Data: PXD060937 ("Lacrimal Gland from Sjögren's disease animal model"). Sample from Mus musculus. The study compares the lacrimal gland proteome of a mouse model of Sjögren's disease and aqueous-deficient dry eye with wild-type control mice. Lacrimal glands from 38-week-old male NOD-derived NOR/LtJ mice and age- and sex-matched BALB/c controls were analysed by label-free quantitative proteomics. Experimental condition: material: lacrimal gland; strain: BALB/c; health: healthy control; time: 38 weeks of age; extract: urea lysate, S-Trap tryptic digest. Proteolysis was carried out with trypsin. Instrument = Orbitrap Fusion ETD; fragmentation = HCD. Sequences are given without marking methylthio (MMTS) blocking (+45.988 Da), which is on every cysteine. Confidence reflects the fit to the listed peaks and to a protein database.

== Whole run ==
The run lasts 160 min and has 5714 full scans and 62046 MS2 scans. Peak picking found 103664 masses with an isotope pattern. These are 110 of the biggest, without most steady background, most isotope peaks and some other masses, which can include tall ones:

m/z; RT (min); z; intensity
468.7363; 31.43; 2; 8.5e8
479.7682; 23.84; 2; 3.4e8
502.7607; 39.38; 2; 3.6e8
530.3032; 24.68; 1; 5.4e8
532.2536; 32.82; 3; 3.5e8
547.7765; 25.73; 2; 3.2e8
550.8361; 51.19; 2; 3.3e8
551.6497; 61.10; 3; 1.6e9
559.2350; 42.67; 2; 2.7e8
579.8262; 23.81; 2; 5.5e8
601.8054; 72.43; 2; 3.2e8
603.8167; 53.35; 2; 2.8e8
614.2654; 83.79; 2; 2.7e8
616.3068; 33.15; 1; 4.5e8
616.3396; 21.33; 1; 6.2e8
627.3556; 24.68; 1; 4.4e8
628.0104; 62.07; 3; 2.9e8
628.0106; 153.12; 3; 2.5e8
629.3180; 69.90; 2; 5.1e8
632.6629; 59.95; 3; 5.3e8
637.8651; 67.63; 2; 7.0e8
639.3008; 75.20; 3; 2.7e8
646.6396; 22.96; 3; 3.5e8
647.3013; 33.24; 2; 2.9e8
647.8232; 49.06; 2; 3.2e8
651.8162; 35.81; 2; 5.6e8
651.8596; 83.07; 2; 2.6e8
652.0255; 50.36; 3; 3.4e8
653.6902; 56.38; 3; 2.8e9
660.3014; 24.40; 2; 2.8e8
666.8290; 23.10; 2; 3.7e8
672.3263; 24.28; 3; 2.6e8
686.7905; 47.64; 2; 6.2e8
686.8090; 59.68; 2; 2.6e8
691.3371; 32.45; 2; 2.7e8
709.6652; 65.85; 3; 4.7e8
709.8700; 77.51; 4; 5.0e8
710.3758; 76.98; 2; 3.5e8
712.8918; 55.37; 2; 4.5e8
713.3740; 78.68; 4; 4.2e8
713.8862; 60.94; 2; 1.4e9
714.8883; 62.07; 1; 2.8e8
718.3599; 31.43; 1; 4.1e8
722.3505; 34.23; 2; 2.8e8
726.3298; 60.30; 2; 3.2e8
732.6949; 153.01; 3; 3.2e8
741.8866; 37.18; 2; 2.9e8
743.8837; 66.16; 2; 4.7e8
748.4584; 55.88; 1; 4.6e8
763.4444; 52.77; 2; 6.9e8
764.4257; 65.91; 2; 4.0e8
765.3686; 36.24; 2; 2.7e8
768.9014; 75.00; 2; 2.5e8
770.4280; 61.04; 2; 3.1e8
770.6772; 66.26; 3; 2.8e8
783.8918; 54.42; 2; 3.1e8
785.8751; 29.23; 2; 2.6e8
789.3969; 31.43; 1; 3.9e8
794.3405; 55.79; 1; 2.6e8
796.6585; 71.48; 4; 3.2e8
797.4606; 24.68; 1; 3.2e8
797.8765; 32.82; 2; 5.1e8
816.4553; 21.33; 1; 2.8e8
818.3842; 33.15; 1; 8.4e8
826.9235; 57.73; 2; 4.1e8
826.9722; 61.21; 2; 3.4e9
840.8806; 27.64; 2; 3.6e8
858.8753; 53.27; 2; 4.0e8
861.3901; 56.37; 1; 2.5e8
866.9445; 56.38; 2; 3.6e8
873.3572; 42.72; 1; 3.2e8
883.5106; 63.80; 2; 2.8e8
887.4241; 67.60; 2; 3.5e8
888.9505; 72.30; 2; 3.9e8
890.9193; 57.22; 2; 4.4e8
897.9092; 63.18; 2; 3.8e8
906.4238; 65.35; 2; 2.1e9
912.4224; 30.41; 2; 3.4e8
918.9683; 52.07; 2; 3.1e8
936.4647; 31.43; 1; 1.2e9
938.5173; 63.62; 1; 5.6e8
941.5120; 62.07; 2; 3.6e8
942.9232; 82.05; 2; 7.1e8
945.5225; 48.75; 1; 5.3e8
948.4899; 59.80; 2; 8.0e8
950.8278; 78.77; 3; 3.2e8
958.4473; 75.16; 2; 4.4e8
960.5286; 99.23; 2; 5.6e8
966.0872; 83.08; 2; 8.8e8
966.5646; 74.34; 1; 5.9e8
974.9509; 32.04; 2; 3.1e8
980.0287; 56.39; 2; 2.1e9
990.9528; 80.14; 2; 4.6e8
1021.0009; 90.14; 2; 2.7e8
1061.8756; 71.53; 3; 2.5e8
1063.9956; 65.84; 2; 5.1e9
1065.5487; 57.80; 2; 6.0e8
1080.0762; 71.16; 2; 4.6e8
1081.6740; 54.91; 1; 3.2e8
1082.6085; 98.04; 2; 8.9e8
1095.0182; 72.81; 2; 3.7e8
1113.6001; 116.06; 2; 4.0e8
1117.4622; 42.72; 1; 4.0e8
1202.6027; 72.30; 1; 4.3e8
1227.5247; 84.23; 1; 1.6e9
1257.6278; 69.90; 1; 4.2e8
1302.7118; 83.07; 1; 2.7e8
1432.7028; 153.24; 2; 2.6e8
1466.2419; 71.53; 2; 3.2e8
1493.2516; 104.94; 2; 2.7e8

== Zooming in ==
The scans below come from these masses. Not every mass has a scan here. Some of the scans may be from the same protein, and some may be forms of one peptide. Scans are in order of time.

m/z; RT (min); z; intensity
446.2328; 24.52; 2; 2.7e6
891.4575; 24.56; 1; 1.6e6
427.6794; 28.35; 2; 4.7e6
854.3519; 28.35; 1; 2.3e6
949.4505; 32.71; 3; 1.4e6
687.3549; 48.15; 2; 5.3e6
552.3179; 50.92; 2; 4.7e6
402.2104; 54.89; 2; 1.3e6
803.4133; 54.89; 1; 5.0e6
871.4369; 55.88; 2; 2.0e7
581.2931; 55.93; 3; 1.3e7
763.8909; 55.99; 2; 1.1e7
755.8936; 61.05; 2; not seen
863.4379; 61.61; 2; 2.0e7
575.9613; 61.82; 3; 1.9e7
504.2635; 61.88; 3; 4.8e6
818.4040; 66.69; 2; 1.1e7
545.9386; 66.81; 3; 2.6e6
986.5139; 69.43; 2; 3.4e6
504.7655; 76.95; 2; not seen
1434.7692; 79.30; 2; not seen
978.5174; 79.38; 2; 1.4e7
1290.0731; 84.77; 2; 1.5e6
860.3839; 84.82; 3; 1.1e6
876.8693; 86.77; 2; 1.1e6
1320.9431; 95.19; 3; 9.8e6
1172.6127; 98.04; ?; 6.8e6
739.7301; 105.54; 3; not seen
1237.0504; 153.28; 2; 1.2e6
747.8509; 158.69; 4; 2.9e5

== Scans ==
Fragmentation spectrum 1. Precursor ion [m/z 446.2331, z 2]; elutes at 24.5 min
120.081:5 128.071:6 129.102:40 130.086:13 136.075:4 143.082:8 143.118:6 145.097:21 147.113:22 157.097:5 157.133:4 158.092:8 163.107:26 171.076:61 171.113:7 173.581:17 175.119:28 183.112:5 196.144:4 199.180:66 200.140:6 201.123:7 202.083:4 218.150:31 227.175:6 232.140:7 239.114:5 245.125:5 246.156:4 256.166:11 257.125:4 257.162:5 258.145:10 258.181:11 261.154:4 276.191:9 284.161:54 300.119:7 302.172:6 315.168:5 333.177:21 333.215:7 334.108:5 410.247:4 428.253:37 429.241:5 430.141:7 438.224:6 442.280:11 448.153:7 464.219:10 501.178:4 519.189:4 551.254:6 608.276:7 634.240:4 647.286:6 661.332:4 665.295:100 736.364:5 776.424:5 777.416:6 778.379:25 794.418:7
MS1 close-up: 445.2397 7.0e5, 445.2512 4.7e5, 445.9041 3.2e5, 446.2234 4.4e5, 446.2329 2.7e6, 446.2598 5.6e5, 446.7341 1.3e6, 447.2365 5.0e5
Potential peptides: {"IIGGSMDAK": "very high"}
From: Haptoglobin (Hp, Q61646)
Ions assigned:
y7: 665.295
a2: 199.180
y1-H2O: 129.102
b5: 428.253
y2: 218.150
y8: 778.379
y1: 147.113
y3: 333.177
y1-NH3: 130.086
y4: 464.219
y6: 608.276
y2-NH3: 201.123
int IG: 171.113
b2: 227.175
int IG-CO: 143.118
y7-H2O: 647.286
y2-H2O: 200.140
y5: 551.254
y3-H2O: 315.168
int SMD: 334.108
int GGS: 202.083
b5-H2O: 410.247

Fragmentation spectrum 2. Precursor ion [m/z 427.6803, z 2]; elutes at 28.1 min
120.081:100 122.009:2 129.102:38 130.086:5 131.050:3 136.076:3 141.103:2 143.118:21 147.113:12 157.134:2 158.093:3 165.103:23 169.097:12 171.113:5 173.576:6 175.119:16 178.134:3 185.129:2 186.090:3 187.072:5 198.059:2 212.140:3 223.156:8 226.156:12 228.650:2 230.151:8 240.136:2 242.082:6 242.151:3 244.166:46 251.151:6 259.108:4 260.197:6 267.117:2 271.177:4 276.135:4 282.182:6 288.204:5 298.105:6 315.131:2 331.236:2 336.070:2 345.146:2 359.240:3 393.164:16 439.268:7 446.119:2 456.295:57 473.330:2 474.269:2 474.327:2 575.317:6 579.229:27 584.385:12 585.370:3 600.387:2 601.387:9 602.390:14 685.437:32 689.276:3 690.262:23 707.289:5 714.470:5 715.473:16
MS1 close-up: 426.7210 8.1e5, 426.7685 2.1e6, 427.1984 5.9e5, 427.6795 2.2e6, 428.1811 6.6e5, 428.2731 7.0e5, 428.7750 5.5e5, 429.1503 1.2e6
Potential peptides: {"FQGECPK": "very high"}
From: Uncharacterized protein (Gm5570, Q3UYE3)
Ions assigned:
immonium F: 120.081
y2: 244.166
y1-H2O: 129.102
y5: 579.229
y6-NH3: 690.262
y3: 393.164
y1: 147.113
y2-H2O: 226.156
y1-NH3: 130.086
y6: 707.289
b2: 276.135
b2-NH3: 259.108
y6-H2O: 689.276
y6-H2O++: 345.146
int QGE: 315.131
int GEC: 336.070

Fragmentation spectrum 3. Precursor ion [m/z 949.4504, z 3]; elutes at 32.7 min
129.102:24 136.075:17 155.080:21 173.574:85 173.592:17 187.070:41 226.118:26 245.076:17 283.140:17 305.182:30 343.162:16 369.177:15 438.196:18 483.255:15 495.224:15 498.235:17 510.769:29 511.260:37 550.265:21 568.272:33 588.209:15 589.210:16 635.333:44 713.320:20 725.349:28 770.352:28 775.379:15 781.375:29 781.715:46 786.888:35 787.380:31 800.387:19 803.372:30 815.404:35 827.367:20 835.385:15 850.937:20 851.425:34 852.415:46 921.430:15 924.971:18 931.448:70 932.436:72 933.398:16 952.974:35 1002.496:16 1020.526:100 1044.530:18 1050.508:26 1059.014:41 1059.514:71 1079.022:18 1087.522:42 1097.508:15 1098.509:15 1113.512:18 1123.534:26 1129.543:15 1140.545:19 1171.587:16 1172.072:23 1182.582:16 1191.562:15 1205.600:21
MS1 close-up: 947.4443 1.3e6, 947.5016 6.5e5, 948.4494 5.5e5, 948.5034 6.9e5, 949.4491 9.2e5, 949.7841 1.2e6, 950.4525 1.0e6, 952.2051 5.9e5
Potential peptides: no confident match

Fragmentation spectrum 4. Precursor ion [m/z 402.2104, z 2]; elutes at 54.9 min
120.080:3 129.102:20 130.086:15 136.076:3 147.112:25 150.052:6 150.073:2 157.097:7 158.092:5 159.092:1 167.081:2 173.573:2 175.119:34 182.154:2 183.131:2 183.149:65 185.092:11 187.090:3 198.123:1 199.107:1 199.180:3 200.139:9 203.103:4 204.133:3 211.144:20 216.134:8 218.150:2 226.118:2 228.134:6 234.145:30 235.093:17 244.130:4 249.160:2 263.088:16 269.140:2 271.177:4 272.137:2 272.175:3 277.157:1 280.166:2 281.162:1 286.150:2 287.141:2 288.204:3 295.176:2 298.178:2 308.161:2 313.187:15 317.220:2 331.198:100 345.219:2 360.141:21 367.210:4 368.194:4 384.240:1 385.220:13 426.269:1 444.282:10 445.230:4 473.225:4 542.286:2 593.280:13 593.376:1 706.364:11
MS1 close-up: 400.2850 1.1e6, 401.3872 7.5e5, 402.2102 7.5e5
Potential peptides: {"PICLPSK": "very high"}
From: Haptoglobin (Hp, Q61646) (or a close relative)
Ions assigned:
y3: 331.198
a2: 183.149
y2: 234.145
y1: 147.112
b3: 360.141
y1-H2O: 129.102
b2: 211.144
int IC-CO: 235.093
int IC: 263.088
y1-NH3: 130.086
y3-H2O: 313.187
y5: 593.280
y6: 706.364
int PS: 185.092
y4: 444.282
y2-H2O: 216.134
int PS-CO: 157.097
b4: 473.225
a4: 445.230
int LPS: 298.178
int PS-H2O: 167.081
int LPS-H2O: 280.166
y4-H2O: 426.269

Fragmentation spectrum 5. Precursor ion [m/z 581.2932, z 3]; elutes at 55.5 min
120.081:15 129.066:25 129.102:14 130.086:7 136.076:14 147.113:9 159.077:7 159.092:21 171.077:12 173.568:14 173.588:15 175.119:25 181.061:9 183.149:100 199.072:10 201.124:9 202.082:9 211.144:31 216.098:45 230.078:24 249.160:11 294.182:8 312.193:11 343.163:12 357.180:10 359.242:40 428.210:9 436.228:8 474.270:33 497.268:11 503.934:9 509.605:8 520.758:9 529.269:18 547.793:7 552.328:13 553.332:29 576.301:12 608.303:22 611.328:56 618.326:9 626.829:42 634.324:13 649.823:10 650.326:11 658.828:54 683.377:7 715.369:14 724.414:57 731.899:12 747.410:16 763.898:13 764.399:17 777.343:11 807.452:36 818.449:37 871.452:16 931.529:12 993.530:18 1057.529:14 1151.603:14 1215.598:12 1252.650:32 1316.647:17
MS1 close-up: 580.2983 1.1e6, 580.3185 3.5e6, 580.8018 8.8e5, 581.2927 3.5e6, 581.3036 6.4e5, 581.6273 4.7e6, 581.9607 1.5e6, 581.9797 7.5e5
Potential peptides: {"TNPITGTWM[Oxidation]LHDAIR": "very high"}
From: Uncharacterized protein (Gm5570, Q3UYE3)
Ions assigned:
y6: 724.414
y5: 611.328
y11++: 658.828
b2: 216.098
y11-CH4SO++: 626.829
y3: 359.242
y7-CH4SO: 807.452
y4: 474.270
y11-CH4SO: 1252.650
y1: 175.119
y10++: 608.303
immonium W: 159.092
y8-CH4SO: 993.530
y8++: 529.269
y11: 1316.647
y13++ isotope: 764.399
y7: 871.452
y10-CH4SO: 1151.603
y8: 1057.529
y12++: 715.369
y13++: 763.898
y10: 1215.598
y10-CH4SO++: 576.301
y13-CH4SO++: 731.899
int PIT: 312.193
y11-H2O++ isotope: 650.326
y8-CH4SO++: 497.268
y11-H2O++: 649.823
b2-NH3: 199.072
y8-NH3++: 520.758
int PIT-H2O: 294.182
y7++: 436.228

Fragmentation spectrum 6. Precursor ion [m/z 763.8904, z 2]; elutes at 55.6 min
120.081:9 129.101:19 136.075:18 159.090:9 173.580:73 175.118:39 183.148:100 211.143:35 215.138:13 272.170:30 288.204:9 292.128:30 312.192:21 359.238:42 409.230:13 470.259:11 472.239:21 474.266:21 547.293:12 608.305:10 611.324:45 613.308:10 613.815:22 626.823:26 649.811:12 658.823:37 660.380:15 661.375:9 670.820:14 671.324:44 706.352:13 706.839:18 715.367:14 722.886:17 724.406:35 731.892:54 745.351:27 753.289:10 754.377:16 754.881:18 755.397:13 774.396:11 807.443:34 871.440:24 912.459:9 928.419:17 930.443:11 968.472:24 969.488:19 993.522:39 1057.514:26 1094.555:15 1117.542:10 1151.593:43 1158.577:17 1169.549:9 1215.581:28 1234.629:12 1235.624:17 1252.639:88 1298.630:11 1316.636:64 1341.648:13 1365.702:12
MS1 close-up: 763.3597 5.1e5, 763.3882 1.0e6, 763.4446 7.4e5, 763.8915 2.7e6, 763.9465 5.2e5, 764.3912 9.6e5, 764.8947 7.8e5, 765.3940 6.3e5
Against scan 5, this peptide measures about 215.09 Da lighter. Shared peaks include scan 5's y6, y7, y8, y10, y10++, y11, y11++ and y12++.
Potential peptides: {"PITGTWM[Oxidation]LHDAIR": "very high"}
From: Uncharacterized protein (Gm5570, Q3UYE3)
Ions assigned:
a2: 183.148
y11-CH4SO: 1252.639
y11: 1316.636
parent-CH4SO++: 731.892
y5: 611.324
y10-CH4SO: 1151.593
y3: 359.238
y8-CH4SO: 993.522
y1: 175.118
y11++: 658.823
b2: 211.143
y6: 724.406
y7-CH4SO: 807.443
y10: 1215.581
y8: 1057.514
y11-CH4SO++: 626.823
y7: 871.440
y4: 474.266
b3: 312.192
parent-H2O++: 754.881
y9: 1158.577
y12++: 715.367
int IT: 215.138
y12-H2O++: 706.352
y11-H2O++: 649.811
y11-H2O: 1298.630
b5: 470.259
y10++: 608.305
immonium W: 159.090
y2: 288.204

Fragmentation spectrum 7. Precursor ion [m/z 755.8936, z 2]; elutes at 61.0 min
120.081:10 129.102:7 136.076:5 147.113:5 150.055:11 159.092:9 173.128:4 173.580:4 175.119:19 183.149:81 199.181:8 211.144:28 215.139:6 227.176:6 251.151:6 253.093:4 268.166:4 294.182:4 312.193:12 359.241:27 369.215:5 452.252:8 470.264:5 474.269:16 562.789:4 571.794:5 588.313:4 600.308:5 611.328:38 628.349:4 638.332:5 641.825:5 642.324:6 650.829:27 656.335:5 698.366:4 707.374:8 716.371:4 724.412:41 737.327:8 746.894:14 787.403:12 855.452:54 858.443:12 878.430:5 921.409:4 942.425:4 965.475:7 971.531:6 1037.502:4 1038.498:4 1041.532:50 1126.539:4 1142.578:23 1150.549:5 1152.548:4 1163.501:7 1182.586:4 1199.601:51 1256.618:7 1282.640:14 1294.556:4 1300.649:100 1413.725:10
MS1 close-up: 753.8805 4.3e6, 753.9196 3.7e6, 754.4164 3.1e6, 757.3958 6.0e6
Against scan 6, this peptide measures about 15.99 Da lighter. Shared peaks include that scan's b2, b3, b5, y1, y3, y4, y5 and y6. Moved by the same mass, divided by the ion's charge: that scan's y7 to 855.452, y8 to 1041.532, y9 to 1142.578, y10 to 1199.601, y10++ to 600.308.
Potential peptides: {"PITGTWMLHDAIR": "very high"}
From: Uncharacterized protein (Gm5570, Q3UYE3)
Ions assigned:
y11: 1300.649
a2: 183.149
y7: 855.452
y10: 1199.601
y8: 1041.532
y6: 724.412
y5: 611.328
b2: 211.144
y11++: 650.829
y3: 359.241
y9: 1142.578
y1: 175.119
y4: 474.269
parent-H2O++: 746.894
y11-H2O: 1282.640
b3: 312.193
y12: 1413.725
immonium W: 159.092
b5-H2O: 452.252
y12++: 707.374
y11-H2O++ isotope: 642.324
int IT: 215.139
int LH: 251.151
y9++: 571.794
b6: 656.335
b6-H2O: 638.332
y11-H2O++: 641.825
b4: 369.215
b5: 470.264
y10++: 600.308
b3-H2O: 294.182
y9-H2O++: 562.789
y10-NH3: 1182.586
y12-H2O++: 698.366
a6: 628.349
int HD: 253.093
b10: 1152.548

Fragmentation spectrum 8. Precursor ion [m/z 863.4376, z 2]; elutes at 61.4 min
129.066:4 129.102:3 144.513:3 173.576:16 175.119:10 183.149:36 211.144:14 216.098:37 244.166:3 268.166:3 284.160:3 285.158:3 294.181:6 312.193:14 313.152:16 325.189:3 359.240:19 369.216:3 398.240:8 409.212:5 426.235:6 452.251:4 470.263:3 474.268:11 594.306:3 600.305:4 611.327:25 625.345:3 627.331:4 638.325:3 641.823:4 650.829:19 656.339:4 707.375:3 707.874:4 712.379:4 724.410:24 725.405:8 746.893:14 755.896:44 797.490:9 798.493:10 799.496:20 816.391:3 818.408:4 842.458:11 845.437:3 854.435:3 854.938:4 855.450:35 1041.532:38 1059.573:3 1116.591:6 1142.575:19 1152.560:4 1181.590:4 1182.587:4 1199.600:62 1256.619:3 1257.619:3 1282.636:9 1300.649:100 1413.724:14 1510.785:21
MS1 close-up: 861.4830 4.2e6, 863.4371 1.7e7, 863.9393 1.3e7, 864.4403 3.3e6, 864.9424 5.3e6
Relative to scan 5, this peptide measures about 16.00 Da lighter. The peaks in common include scan 5's b2, y1, y3, y4, y5 and y6. Moved by the same mass, divided by the ion's charge: that scan's y7 to 855.450, y8 to 1041.532, y10 to 1199.600, y10++ to 600.305, y11 to 1300.649.
Potential peptides: {"TNPITGTWMLHDAIR": "very high"}
From: Uncharacterized protein (Gm5570, Q3UYE3)
Ions assigned:
y11: 1300.649
y10: 1199.600
y13++: 755.896
y8: 1041.532
b2: 216.098
int PI-CO: 183.149
y7: 855.450
y5: 611.327
y6: 724.410
y13: 1510.785
y9: 1142.575
y11++: 650.829
y3: 359.240
b3: 313.152
int PIT: 312.193
y12: 1413.724
int PI: 211.144
y13-H2O++: 746.893
y4: 474.268
y1: 175.119
y11-H2O: 1282.636
a4: 398.240
int PIT-H2O: 294.181
b4: 426.235
b4-NH3: 409.212
y12++ isotope: 707.874
y10-H2O isotope: 1182.587
y11-H2O++: 641.823
parent-H2O++ isotope: 854.938
y10-H2O: 1181.590
int PITGTW: 656.339
y10++: 600.305
int NPI: 325.189
y5-NH3: 594.306
int PITG: 369.216
y12++: 707.375
a3: 285.158
int PITGT: 470.263
parent-H2O++: 854.435

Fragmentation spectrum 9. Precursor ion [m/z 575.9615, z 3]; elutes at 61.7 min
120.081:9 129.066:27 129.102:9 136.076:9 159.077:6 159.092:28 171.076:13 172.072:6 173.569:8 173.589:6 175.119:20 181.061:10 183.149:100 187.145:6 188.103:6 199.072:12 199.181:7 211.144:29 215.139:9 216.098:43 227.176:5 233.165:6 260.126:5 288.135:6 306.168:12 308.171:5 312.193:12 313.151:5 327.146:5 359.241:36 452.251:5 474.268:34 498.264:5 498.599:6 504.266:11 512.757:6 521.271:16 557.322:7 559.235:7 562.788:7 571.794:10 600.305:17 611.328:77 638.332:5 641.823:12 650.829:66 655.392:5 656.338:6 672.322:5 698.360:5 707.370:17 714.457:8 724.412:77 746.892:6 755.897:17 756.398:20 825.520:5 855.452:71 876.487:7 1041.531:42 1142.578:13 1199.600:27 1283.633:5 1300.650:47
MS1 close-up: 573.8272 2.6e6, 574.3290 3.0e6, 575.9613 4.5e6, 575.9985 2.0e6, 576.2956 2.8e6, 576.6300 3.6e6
The same neutral mass as scan 8, at another charge and at about the same time. Shared peaks include scan 8's y8, y9, y10, y10++, y11, y11++, y12++ and y13++.
Potential peptides: {"TNPITGTWMLHDAIR": "very high"}
From: Uncharacterized protein (Gm5570, Q3UYE3)
Ions assigned:
int PI-CO: 183.149
y6: 724.412
y5: 611.328
y7: 855.452
y11++: 650.829
y11: 1300.650
b2: 216.098
y8: 1041.531
y3: 359.241
y4: 474.268
int PI: 211.144
immonium W: 159.092
y10: 1199.600
y1: 175.119
y13++ isotope: 756.398
y10++: 600.305
y13++: 755.897
y12++: 707.370
y8++: 521.271
y9: 1142.578
y5++: 306.168
int PIT: 312.193
y11-H2O++: 641.823
b2-NH3: 199.072
y13+++: 504.266
y9++: 571.794
int IT: 215.139
y9-H2O++: 562.788
int IT-CO: 187.145
y8-NH3++: 512.757
a2: 188.103
y13-H2O++: 746.892
int TG: 159.077
int TW: 288.135
int PITGTW: 656.338
y12-H2O++: 698.360
y11-NH3: 1283.633
b3: 313.151
int TGT: 260.126

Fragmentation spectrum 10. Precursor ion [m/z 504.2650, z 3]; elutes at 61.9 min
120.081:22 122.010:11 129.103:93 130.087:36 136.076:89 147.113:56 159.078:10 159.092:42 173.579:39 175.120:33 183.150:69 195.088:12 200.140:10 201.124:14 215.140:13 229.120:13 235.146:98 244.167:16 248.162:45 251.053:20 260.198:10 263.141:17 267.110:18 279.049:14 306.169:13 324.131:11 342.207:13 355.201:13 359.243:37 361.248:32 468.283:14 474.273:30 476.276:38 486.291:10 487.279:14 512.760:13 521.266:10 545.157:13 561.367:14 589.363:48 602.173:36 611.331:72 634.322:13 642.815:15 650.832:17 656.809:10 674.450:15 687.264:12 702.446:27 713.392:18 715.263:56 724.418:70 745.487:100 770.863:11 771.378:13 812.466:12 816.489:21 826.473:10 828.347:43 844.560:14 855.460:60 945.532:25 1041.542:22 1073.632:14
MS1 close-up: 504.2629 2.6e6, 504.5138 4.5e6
The same neutral mass as scan 7, at another charge. Recurring here: scan 7's y1, y3, y4, y5, y6, y7, y8 and y11++.
Potential peptides: {"PITGTWMLHDAIR": "very high"}
From: Uncharacterized protein (Gm5570, Q3UYE3)
Ions assigned:
y5: 611.331
y6: 724.418
a2: 183.150
y7: 855.460
immonium W: 159.092
y3: 359.243
y1: 175.120
y4: 474.273
y8: 1041.542
y11++: 650.832
y5++: 306.169
y8-NH3++: 512.760
int HDA: 324.131

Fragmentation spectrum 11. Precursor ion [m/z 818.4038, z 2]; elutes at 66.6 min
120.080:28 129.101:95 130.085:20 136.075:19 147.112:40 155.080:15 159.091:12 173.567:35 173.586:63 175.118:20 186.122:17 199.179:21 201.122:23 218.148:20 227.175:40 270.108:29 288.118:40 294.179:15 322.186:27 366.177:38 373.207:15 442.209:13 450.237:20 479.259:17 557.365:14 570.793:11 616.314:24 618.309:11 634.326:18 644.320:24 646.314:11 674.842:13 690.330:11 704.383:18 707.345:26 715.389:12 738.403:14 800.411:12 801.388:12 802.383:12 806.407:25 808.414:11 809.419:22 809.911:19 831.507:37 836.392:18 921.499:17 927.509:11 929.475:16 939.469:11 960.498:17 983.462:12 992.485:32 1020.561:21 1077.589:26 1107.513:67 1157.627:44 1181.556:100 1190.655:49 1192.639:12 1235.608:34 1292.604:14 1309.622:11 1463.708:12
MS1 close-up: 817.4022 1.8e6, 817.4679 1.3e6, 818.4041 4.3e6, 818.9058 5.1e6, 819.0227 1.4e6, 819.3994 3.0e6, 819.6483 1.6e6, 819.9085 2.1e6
Potential peptides: {"ATDLKDWVQETMAK": "very high"}
From: Haptoglobin (Hp, Q61646)
Ions assigned:
y1-H2O: 129.101
y9: 1107.513
b3: 288.118
y1: 147.112
y10: 1235.608
y8: 992.485
b3-H2O: 270.108
y6: 707.345
y7: 806.407
b6: 644.320
y2-NH3: 201.122
y1-NH3: 130.085
y4: 450.237
y2: 218.148
b8: 929.475
b2-H2O: 155.080
y11++: 674.842
y12: 1463.708
immonium W: 159.091
y10++: 618.309

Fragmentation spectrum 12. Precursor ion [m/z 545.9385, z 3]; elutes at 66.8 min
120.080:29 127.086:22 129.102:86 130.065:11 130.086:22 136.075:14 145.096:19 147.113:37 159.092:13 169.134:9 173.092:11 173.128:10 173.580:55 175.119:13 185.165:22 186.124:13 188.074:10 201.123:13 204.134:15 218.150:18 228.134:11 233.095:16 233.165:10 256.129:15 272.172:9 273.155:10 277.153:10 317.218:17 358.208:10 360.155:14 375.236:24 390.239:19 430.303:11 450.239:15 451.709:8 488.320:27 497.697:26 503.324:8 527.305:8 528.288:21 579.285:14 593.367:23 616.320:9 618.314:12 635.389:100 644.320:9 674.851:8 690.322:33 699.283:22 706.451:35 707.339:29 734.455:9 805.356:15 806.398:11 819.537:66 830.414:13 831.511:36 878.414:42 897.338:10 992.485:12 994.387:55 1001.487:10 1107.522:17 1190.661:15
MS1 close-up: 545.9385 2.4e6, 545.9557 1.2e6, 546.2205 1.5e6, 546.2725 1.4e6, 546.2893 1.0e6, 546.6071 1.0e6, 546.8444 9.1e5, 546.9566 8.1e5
The same neutral mass as scan 11, in a different charge state and at about the same time. Recurring here: that scan's y2, y4, y6, y7, y8, y9, y10++ and y11++.
Potential peptides: {"ATDLKDWVQETMAK": "very high"}
From: Haptoglobin (Hp, Q61646)
Ions assigned:
y1-H2O: 129.102
y1: 147.113
y6-NH3: 690.322
y6: 707.339
y1-NH3: 130.086
a2: 145.096
y2: 218.150
y9: 1107.522
y4: 450.239
y5: 579.285
y2-NH3: 201.123
immonium W: 159.092
b7: 830.414
y8: 992.485
y10++: 618.314
y7: 806.398
b2: 173.092
b6: 644.320
y11++: 674.851
Likely also present: MEGKPFDPVFILSR (3+), giving y1 175.119, y3 375.236, y4 488.320, y5 635.389, y6 734.455, b7 805.356, y7 831.511, y10 1190.661

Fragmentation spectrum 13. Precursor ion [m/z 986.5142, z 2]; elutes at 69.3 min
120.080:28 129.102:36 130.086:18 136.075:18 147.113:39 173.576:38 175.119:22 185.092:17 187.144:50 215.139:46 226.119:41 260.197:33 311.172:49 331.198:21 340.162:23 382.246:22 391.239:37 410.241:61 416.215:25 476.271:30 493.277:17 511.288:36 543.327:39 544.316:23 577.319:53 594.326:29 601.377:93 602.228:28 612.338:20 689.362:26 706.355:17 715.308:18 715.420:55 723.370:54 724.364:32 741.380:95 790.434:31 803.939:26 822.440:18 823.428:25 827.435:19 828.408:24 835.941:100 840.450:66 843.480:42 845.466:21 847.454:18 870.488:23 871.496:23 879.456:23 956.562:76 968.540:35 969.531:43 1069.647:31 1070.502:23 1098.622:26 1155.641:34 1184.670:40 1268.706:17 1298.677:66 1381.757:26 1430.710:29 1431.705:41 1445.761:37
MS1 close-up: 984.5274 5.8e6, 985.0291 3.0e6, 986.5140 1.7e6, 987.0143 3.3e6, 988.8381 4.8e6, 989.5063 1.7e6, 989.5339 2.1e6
Potential peptides: {"TISPQNM[Oxidation]DILQNPLMIK": "very high"}
From: Alpha-N-acetylgalactosaminidase (Naga, Q9QWR8)
Ions assigned:
y14++: 835.941
y5: 601.377
y8: 956.562
y6: 715.420
y12++: 723.370
a2: 187.144
b2: 215.139
y7: 843.480
y10: 1184.670
y1: 147.113
y3: 391.239
y12: 1445.761
y1-H2O: 129.102
y2: 260.197
b7-CH4SO: 724.364
y9: 1069.647
int PQNM[Oxidation]D: 602.228
y12-CH4SO: 1381.757
y14-CH4SO++: 803.939
y15++: 879.456
int PQN: 340.162
y14-NH3++: 827.435
y1-NH3: 130.086
y15-CH4SO++: 847.454
int PQNM[Oxidation]DI: 715.308

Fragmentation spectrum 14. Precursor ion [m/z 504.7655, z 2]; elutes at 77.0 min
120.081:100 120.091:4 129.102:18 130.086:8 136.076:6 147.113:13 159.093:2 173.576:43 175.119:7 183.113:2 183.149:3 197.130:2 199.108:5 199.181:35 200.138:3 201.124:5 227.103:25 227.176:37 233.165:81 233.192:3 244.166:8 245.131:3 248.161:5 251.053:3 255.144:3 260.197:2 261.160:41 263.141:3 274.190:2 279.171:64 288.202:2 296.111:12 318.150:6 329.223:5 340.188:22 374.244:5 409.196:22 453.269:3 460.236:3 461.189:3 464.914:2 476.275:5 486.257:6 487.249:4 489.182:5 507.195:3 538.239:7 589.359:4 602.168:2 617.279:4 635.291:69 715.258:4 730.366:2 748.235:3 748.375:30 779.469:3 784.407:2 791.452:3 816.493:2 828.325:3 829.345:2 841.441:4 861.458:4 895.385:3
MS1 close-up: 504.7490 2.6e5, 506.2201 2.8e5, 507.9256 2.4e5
Potential peptides: {"FLIPELCK": "very high"}
From: Methylthioribulose-1-phosphate dehydratase (Apip, Q9WVQ5)
Ions assigned:
immonium F: 120.081
a2: 233.165
y5: 635.291
b2: 261.160
int LI: 227.176
int LI-CO: 199.181
y6: 748.375
int PE: 227.103
int IPE: 340.188
y3: 409.196
y1-H2O: 129.102
y1: 147.113
y2: 296.111
y1-NH3: 130.086
y4: 538.239
y5++: 318.150
int PELC: 489.182
int PE-CO: 199.108
b3: 374.244
y5-H2O: 617.279
y7: 861.458
int LIPE: 453.269
y6-H2O: 730.366

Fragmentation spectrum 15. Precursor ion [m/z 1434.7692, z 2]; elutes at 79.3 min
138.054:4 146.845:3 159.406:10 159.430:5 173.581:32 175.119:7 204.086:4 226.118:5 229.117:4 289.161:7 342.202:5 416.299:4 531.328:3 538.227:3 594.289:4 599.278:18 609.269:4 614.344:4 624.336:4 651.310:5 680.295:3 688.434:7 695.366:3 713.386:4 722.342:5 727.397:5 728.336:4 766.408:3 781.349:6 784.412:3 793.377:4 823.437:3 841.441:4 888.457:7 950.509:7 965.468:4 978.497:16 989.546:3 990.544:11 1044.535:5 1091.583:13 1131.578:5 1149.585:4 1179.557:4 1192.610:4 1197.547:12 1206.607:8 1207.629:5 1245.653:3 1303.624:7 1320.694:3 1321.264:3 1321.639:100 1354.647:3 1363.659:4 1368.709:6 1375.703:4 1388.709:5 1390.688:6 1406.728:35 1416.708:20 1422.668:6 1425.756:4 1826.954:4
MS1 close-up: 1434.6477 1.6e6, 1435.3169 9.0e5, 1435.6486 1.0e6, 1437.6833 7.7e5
Potential peptides: {"EVILSGGAINSPQLLMLSGVGNADDLRK at M+1": "high"}
From: Choline dehydrogenase, mitochondrial (Chdh, Q8BJ64)
Ions assigned:
y8: 888.457
y10: 1044.535
y11: 1131.578
b8: 727.397
b3: 342.202
y13: 1375.703
y3: 416.299
b2: 229.117
parent-NH3++: 1425.756
y17: 1826.954
y4: 531.328

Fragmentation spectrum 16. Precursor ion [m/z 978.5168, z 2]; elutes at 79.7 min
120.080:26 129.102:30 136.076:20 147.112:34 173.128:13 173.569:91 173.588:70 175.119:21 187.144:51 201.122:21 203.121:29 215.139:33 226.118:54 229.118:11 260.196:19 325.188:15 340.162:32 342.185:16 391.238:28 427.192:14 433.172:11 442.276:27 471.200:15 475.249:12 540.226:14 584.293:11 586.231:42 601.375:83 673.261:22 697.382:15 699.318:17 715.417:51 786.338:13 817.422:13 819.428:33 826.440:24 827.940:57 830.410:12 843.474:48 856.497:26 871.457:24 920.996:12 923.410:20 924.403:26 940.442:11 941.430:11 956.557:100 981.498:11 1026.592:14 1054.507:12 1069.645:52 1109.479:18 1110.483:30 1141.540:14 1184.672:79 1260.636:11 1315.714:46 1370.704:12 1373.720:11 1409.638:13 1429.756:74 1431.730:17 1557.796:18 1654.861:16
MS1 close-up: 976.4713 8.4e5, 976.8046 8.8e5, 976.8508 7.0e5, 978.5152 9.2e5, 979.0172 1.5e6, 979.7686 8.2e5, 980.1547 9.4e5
Compared with scan 13, the neutral mass is about 15.99 Da lighter. Recurring here: that scan's y2, y3, y5, y6, y7, y8, y9 and y10. Shifted by that mass, divided by the ion's charge: that scan's y12 to 1429.756, y14++ to 827.940, y15++ to 871.457.
Potential peptides: {"TISPQNMDILQNPLMIK": "very high"}
From: Alpha-N-acetylgalactosaminidase (Naga, Q9QWR8)
Ions assigned:
y8: 956.557
y5: 601.375
y10: 1184.672
y12: 1429.756
y14++: 827.940
int PQ: 226.118
y9: 1069.645
y6: 715.417
a2: 187.144
y7: 843.474
y11: 1315.714
int PQNMD: 586.231
y1: 147.112
b2: 215.139
y14-NH3++: 819.428
int PQN: 340.162
y1-H2O: 129.102
y3: 391.238
y7-NH3: 826.440
y15++: 871.457
int IS: 201.122
y2: 260.196
y13: 1557.796
int PQNMDI: 699.318
int PLM: 342.185
y14: 1654.861
int PQNM: 471.200
int NPL: 325.188
int SPQN: 427.192
int IS-CO: 173.128
int DI: 229.118

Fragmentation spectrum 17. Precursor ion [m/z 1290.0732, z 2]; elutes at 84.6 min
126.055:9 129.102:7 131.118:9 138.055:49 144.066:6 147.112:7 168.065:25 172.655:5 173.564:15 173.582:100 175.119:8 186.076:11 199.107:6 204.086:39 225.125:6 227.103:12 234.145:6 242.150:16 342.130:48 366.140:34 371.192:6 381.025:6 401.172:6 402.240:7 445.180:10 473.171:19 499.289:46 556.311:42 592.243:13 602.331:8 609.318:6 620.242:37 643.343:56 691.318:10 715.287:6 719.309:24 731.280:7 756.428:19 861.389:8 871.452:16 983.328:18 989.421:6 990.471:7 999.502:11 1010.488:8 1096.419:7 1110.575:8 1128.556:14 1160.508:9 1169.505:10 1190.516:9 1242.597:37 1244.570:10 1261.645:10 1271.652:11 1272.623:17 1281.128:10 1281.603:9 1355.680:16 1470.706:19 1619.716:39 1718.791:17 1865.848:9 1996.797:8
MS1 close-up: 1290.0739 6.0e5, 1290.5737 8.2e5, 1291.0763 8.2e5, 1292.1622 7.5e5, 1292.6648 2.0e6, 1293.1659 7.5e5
Potential peptides: {"IQPEDMFVCDINEQDISGPPASK": "very high"}
From: Methylthioribulose-1-phosphate dehydratase (Apip, Q9WVQ5)
Ions assigned:
y7: 643.343
int PED: 342.130
y5: 499.289
y6: 556.311
y15: 1619.716
y12: 1242.597
int PEDMF: 620.242
int PEDMFV: 719.309
y14: 1470.706
int PEDM: 473.171
y8: 756.428
y16: 1718.791
y13: 1355.680
b2: 242.150
y9: 871.452
y11: 1128.556
y10: 999.502
y21++: 1169.505
y17: 1865.848
y21-H2O++: 1160.508
b7: 861.389
y1-H2O: 129.102
y1: 147.112
y4: 402.240
b2-NH3: 225.125
y2: 234.145

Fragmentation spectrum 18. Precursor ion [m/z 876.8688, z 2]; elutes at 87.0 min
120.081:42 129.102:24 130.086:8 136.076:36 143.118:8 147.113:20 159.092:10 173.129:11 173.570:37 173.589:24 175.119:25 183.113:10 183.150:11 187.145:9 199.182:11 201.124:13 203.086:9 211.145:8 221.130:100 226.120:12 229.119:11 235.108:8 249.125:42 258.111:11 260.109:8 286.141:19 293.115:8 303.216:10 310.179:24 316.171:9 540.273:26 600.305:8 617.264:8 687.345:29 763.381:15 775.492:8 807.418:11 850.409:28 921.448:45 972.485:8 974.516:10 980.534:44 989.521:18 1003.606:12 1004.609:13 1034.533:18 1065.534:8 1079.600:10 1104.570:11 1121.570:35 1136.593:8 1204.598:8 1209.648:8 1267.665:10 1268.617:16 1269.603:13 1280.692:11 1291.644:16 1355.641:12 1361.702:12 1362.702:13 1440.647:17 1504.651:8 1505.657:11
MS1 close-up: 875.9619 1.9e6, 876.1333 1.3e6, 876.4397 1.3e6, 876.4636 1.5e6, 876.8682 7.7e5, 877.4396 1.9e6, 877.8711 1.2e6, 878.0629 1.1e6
Potential peptides: {"TFCSM[Oxidation]SLAYFTEYK": "very high"}
From: Uncharacterized protein (Gm5570, Q3UYE3)
Ions assigned:
a2: 221.130
y7: 921.448
b2: 249.125
immonium F: 120.081
immonium Y: 136.076
y9: 1121.570
y5: 687.345
y6: 850.409
y4: 540.273
y2: 310.179
y1-H2O: 129.102
y1: 147.113
y8: 1034.533
y10: 1268.617
y11-CH4SO: 1291.644
int SL: 201.124
y11: 1355.641
int SL-CO: 173.129
y12 isotope: 1505.657
int SL-H2O: 183.113
y10-CH4SO: 1204.598
y12: 1504.651
y1-NH3: 130.086
int EY: 293.115

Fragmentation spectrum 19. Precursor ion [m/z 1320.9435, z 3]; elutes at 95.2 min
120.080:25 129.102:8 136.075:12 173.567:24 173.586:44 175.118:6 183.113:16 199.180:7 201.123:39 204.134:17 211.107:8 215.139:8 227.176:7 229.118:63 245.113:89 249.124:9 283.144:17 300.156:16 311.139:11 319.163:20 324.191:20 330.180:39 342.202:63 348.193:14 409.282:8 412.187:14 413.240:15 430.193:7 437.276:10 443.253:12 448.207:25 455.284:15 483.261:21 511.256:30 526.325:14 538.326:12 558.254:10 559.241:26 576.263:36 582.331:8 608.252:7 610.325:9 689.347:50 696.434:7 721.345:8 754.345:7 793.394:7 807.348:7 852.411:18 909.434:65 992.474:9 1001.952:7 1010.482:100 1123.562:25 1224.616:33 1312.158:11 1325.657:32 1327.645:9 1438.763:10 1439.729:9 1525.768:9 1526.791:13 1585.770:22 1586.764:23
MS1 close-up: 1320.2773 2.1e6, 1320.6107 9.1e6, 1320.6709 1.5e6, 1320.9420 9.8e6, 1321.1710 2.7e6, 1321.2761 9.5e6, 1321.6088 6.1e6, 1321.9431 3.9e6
Potential peptides: unidentified
Part of the spectrum fits: DLAILLGMLDPVEKDDNNMPVTAR (2+), giving y1 175.118, b2 229.118, b3 300.156, b4 413.240, b5 526.325, b7 696.434, y14 1585.770

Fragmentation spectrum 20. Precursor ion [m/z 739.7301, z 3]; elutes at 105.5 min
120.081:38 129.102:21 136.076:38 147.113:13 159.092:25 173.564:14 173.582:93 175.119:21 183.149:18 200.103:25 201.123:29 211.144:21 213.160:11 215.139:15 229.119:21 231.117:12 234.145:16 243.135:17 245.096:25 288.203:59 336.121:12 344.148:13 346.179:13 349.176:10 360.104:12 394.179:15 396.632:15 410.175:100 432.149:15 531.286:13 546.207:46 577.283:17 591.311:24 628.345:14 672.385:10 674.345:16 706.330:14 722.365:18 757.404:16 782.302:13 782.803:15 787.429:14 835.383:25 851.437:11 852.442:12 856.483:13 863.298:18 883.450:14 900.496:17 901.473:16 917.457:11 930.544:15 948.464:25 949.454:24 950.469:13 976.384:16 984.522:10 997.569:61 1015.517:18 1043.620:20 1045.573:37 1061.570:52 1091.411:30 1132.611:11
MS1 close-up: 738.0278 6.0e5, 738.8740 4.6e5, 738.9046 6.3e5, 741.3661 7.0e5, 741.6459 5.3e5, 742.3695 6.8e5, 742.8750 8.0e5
Potential peptides: {"AQMALWTVLAAPLLM[Oxidation]STDLR": "high"}
From: Alpha-N-acetylgalactosaminidase (Naga, Q9QWR8)
Ions assigned:
y9-CH4SO: 997.569
y2: 288.203
y9: 1061.570
b2: 200.103
immonium W: 159.092
y5: 591.311
y1: 175.119
y6-CH4SO: 674.345
b8: 901.473
b8-H2O: 883.450
y7-CH4SO: 787.429
y9++: 531.286
y7 isotope: 852.442
y7: 851.437
y10: 1132.611

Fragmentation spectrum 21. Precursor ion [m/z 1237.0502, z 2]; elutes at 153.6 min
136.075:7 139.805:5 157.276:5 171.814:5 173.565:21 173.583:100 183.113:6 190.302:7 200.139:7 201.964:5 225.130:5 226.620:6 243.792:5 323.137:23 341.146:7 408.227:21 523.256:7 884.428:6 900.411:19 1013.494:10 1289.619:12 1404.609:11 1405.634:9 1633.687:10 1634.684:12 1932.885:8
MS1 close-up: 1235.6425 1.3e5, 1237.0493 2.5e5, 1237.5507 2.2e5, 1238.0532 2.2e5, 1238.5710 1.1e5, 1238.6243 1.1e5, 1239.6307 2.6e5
Potential peptides: {"EPNISADLNDDFEISFCQTIR": "high"}
From: Exocrine gland secreted peptide 16 (Esp16, A8R0U9)
Ions assigned:
b3-H2O: 323.137
y7: 900.411
y10: 1289.619
y13 isotope: 1634.684
y11: 1404.609
y13: 1633.687
y8: 1013.494
y16: 1932.885
b3: 341.146
b5-H2O: 523.256

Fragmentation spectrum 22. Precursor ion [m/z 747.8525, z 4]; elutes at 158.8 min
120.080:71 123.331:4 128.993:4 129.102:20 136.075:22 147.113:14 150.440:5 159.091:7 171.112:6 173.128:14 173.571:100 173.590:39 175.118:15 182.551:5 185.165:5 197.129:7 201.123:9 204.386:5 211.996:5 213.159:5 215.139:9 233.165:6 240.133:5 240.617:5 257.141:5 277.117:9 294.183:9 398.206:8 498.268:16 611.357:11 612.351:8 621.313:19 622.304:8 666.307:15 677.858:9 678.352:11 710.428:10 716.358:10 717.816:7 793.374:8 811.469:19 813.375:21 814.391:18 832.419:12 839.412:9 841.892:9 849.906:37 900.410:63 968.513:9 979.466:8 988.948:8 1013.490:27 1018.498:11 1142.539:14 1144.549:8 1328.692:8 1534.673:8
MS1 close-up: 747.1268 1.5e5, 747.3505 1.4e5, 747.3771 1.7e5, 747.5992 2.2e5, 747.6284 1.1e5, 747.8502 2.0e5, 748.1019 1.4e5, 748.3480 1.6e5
Potential peptides: {"RTEKEPNISADLNDDFEISFCQTIR at M+1": "high"}
From: Exocrine gland secreted peptide 16 (Esp16, A8R0U9)
Ions assigned:
immonium F: 120.080
y7: 900.410
b15++: 849.906
y8: 1013.490
y6: 813.375
b11++: 621.313
b4-NH3: 498.268
y1: 175.118
y5: 666.307
y9: 1142.539
b8: 968.513
b12++: 677.858

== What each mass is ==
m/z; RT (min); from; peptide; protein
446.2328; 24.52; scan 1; IIGGSMDAK; Hp
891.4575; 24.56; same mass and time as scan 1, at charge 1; IIGGSMDAK; Hp
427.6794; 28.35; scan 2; FQGECPK; Uncharacterized protein (Q3UYE3)
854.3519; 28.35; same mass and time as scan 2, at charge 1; FQGECPK; Uncharacterized protein (Q3UYE3)
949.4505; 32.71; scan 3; not assigned; -
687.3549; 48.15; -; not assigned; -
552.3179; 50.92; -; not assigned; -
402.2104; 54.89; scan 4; PICLPSK; Hp (or a close relative)
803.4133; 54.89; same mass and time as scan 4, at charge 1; PICLPSK; Hp (or a close relative)
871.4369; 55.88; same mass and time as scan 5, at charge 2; TNPITGTWM[Oxidation]LHDAIR; Uncharacterized protein (Q3UYE3)
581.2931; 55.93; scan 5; TNPITGTWM[Oxidation]LHDAIR; Uncharacterized protein (Q3UYE3)
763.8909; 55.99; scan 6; PITGTWM[Oxidation]LHDAIR; Uncharacterized protein (Q3UYE3)
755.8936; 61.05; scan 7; PITGTWMLHDAIR; Uncharacterized protein (Q3UYE3)
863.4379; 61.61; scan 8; TNPITGTWMLHDAIR; Uncharacterized protein (Q3UYE3)
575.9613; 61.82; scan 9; TNPITGTWMLHDAIR; Uncharacterized protein (Q3UYE3)
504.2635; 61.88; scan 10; PITGTWMLHDAIR; Uncharacterized protein (Q3UYE3)
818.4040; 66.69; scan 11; ATDLKDWVQETMAK; Hp
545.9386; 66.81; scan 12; ATDLKDWVQETMAK; Hp
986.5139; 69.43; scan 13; TISPQNM[Oxidation]DILQNPLMIK; Naga
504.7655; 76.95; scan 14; FLIPELCK; Apip
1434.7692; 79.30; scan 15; EVILSGGAINSPQLLMLSGVGNADDLRK at M+1; Chdh
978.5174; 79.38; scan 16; TISPQNMDILQNPLMIK; Naga
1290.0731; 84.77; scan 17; IQPEDMFVCDINEQDISGPPASK; Apip
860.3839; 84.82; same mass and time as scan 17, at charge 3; IQPEDMFVCDINEQDISGPPASK; Apip
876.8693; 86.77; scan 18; TFCSM[Oxidation]SLAYFTEYK; Uncharacterized protein (Q3UYE3)
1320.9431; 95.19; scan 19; not assigned; -
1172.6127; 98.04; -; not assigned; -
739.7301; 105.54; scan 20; AQMALWTVLAAPLLM[Oxidation]STDLR; Naga
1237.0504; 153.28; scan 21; EPNISADLNDDFEISFCQTIR; Esp16
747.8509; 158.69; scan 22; RTEKEPNISADLNDDFEISFCQTIR at M+1; Esp16

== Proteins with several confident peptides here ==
- Scans 1, 4, 11 and 12: 3 peptides of Haptoglobin (Hp, Q61646). These scans cover residues 103-111, 205-211 and 333-346 of its 347 residues. 1 of the peptides could also come from a close relative.
- Scans 2, 5, 6, 7, 8, 9, 10 and 18: 4 peptides of Uncharacterized protein (Gm5570, Q3UYE3). These scans cover residues 51-71 and 75-89 of its 178 residues.
- Scans 13, 16 and 20: 2 peptides of Alpha-N-acetylgalactosaminidase (Naga, Q9QWR8). These scans cover residues 268-304 of its 415 residues.
- Scans 14 and 17: 2 peptides of Methylthioribulose-1-phosphate dehydratase (Apip, Q9WVQ5). These scans cover residues 25-32 and 67-89 of its 241 residues.
- Scans 21 and 22: 2 peptides of Exocrine gland secreted peptide 16 (Esp16, A8R0U9). These scans cover residues 27-51 of its 85 residues.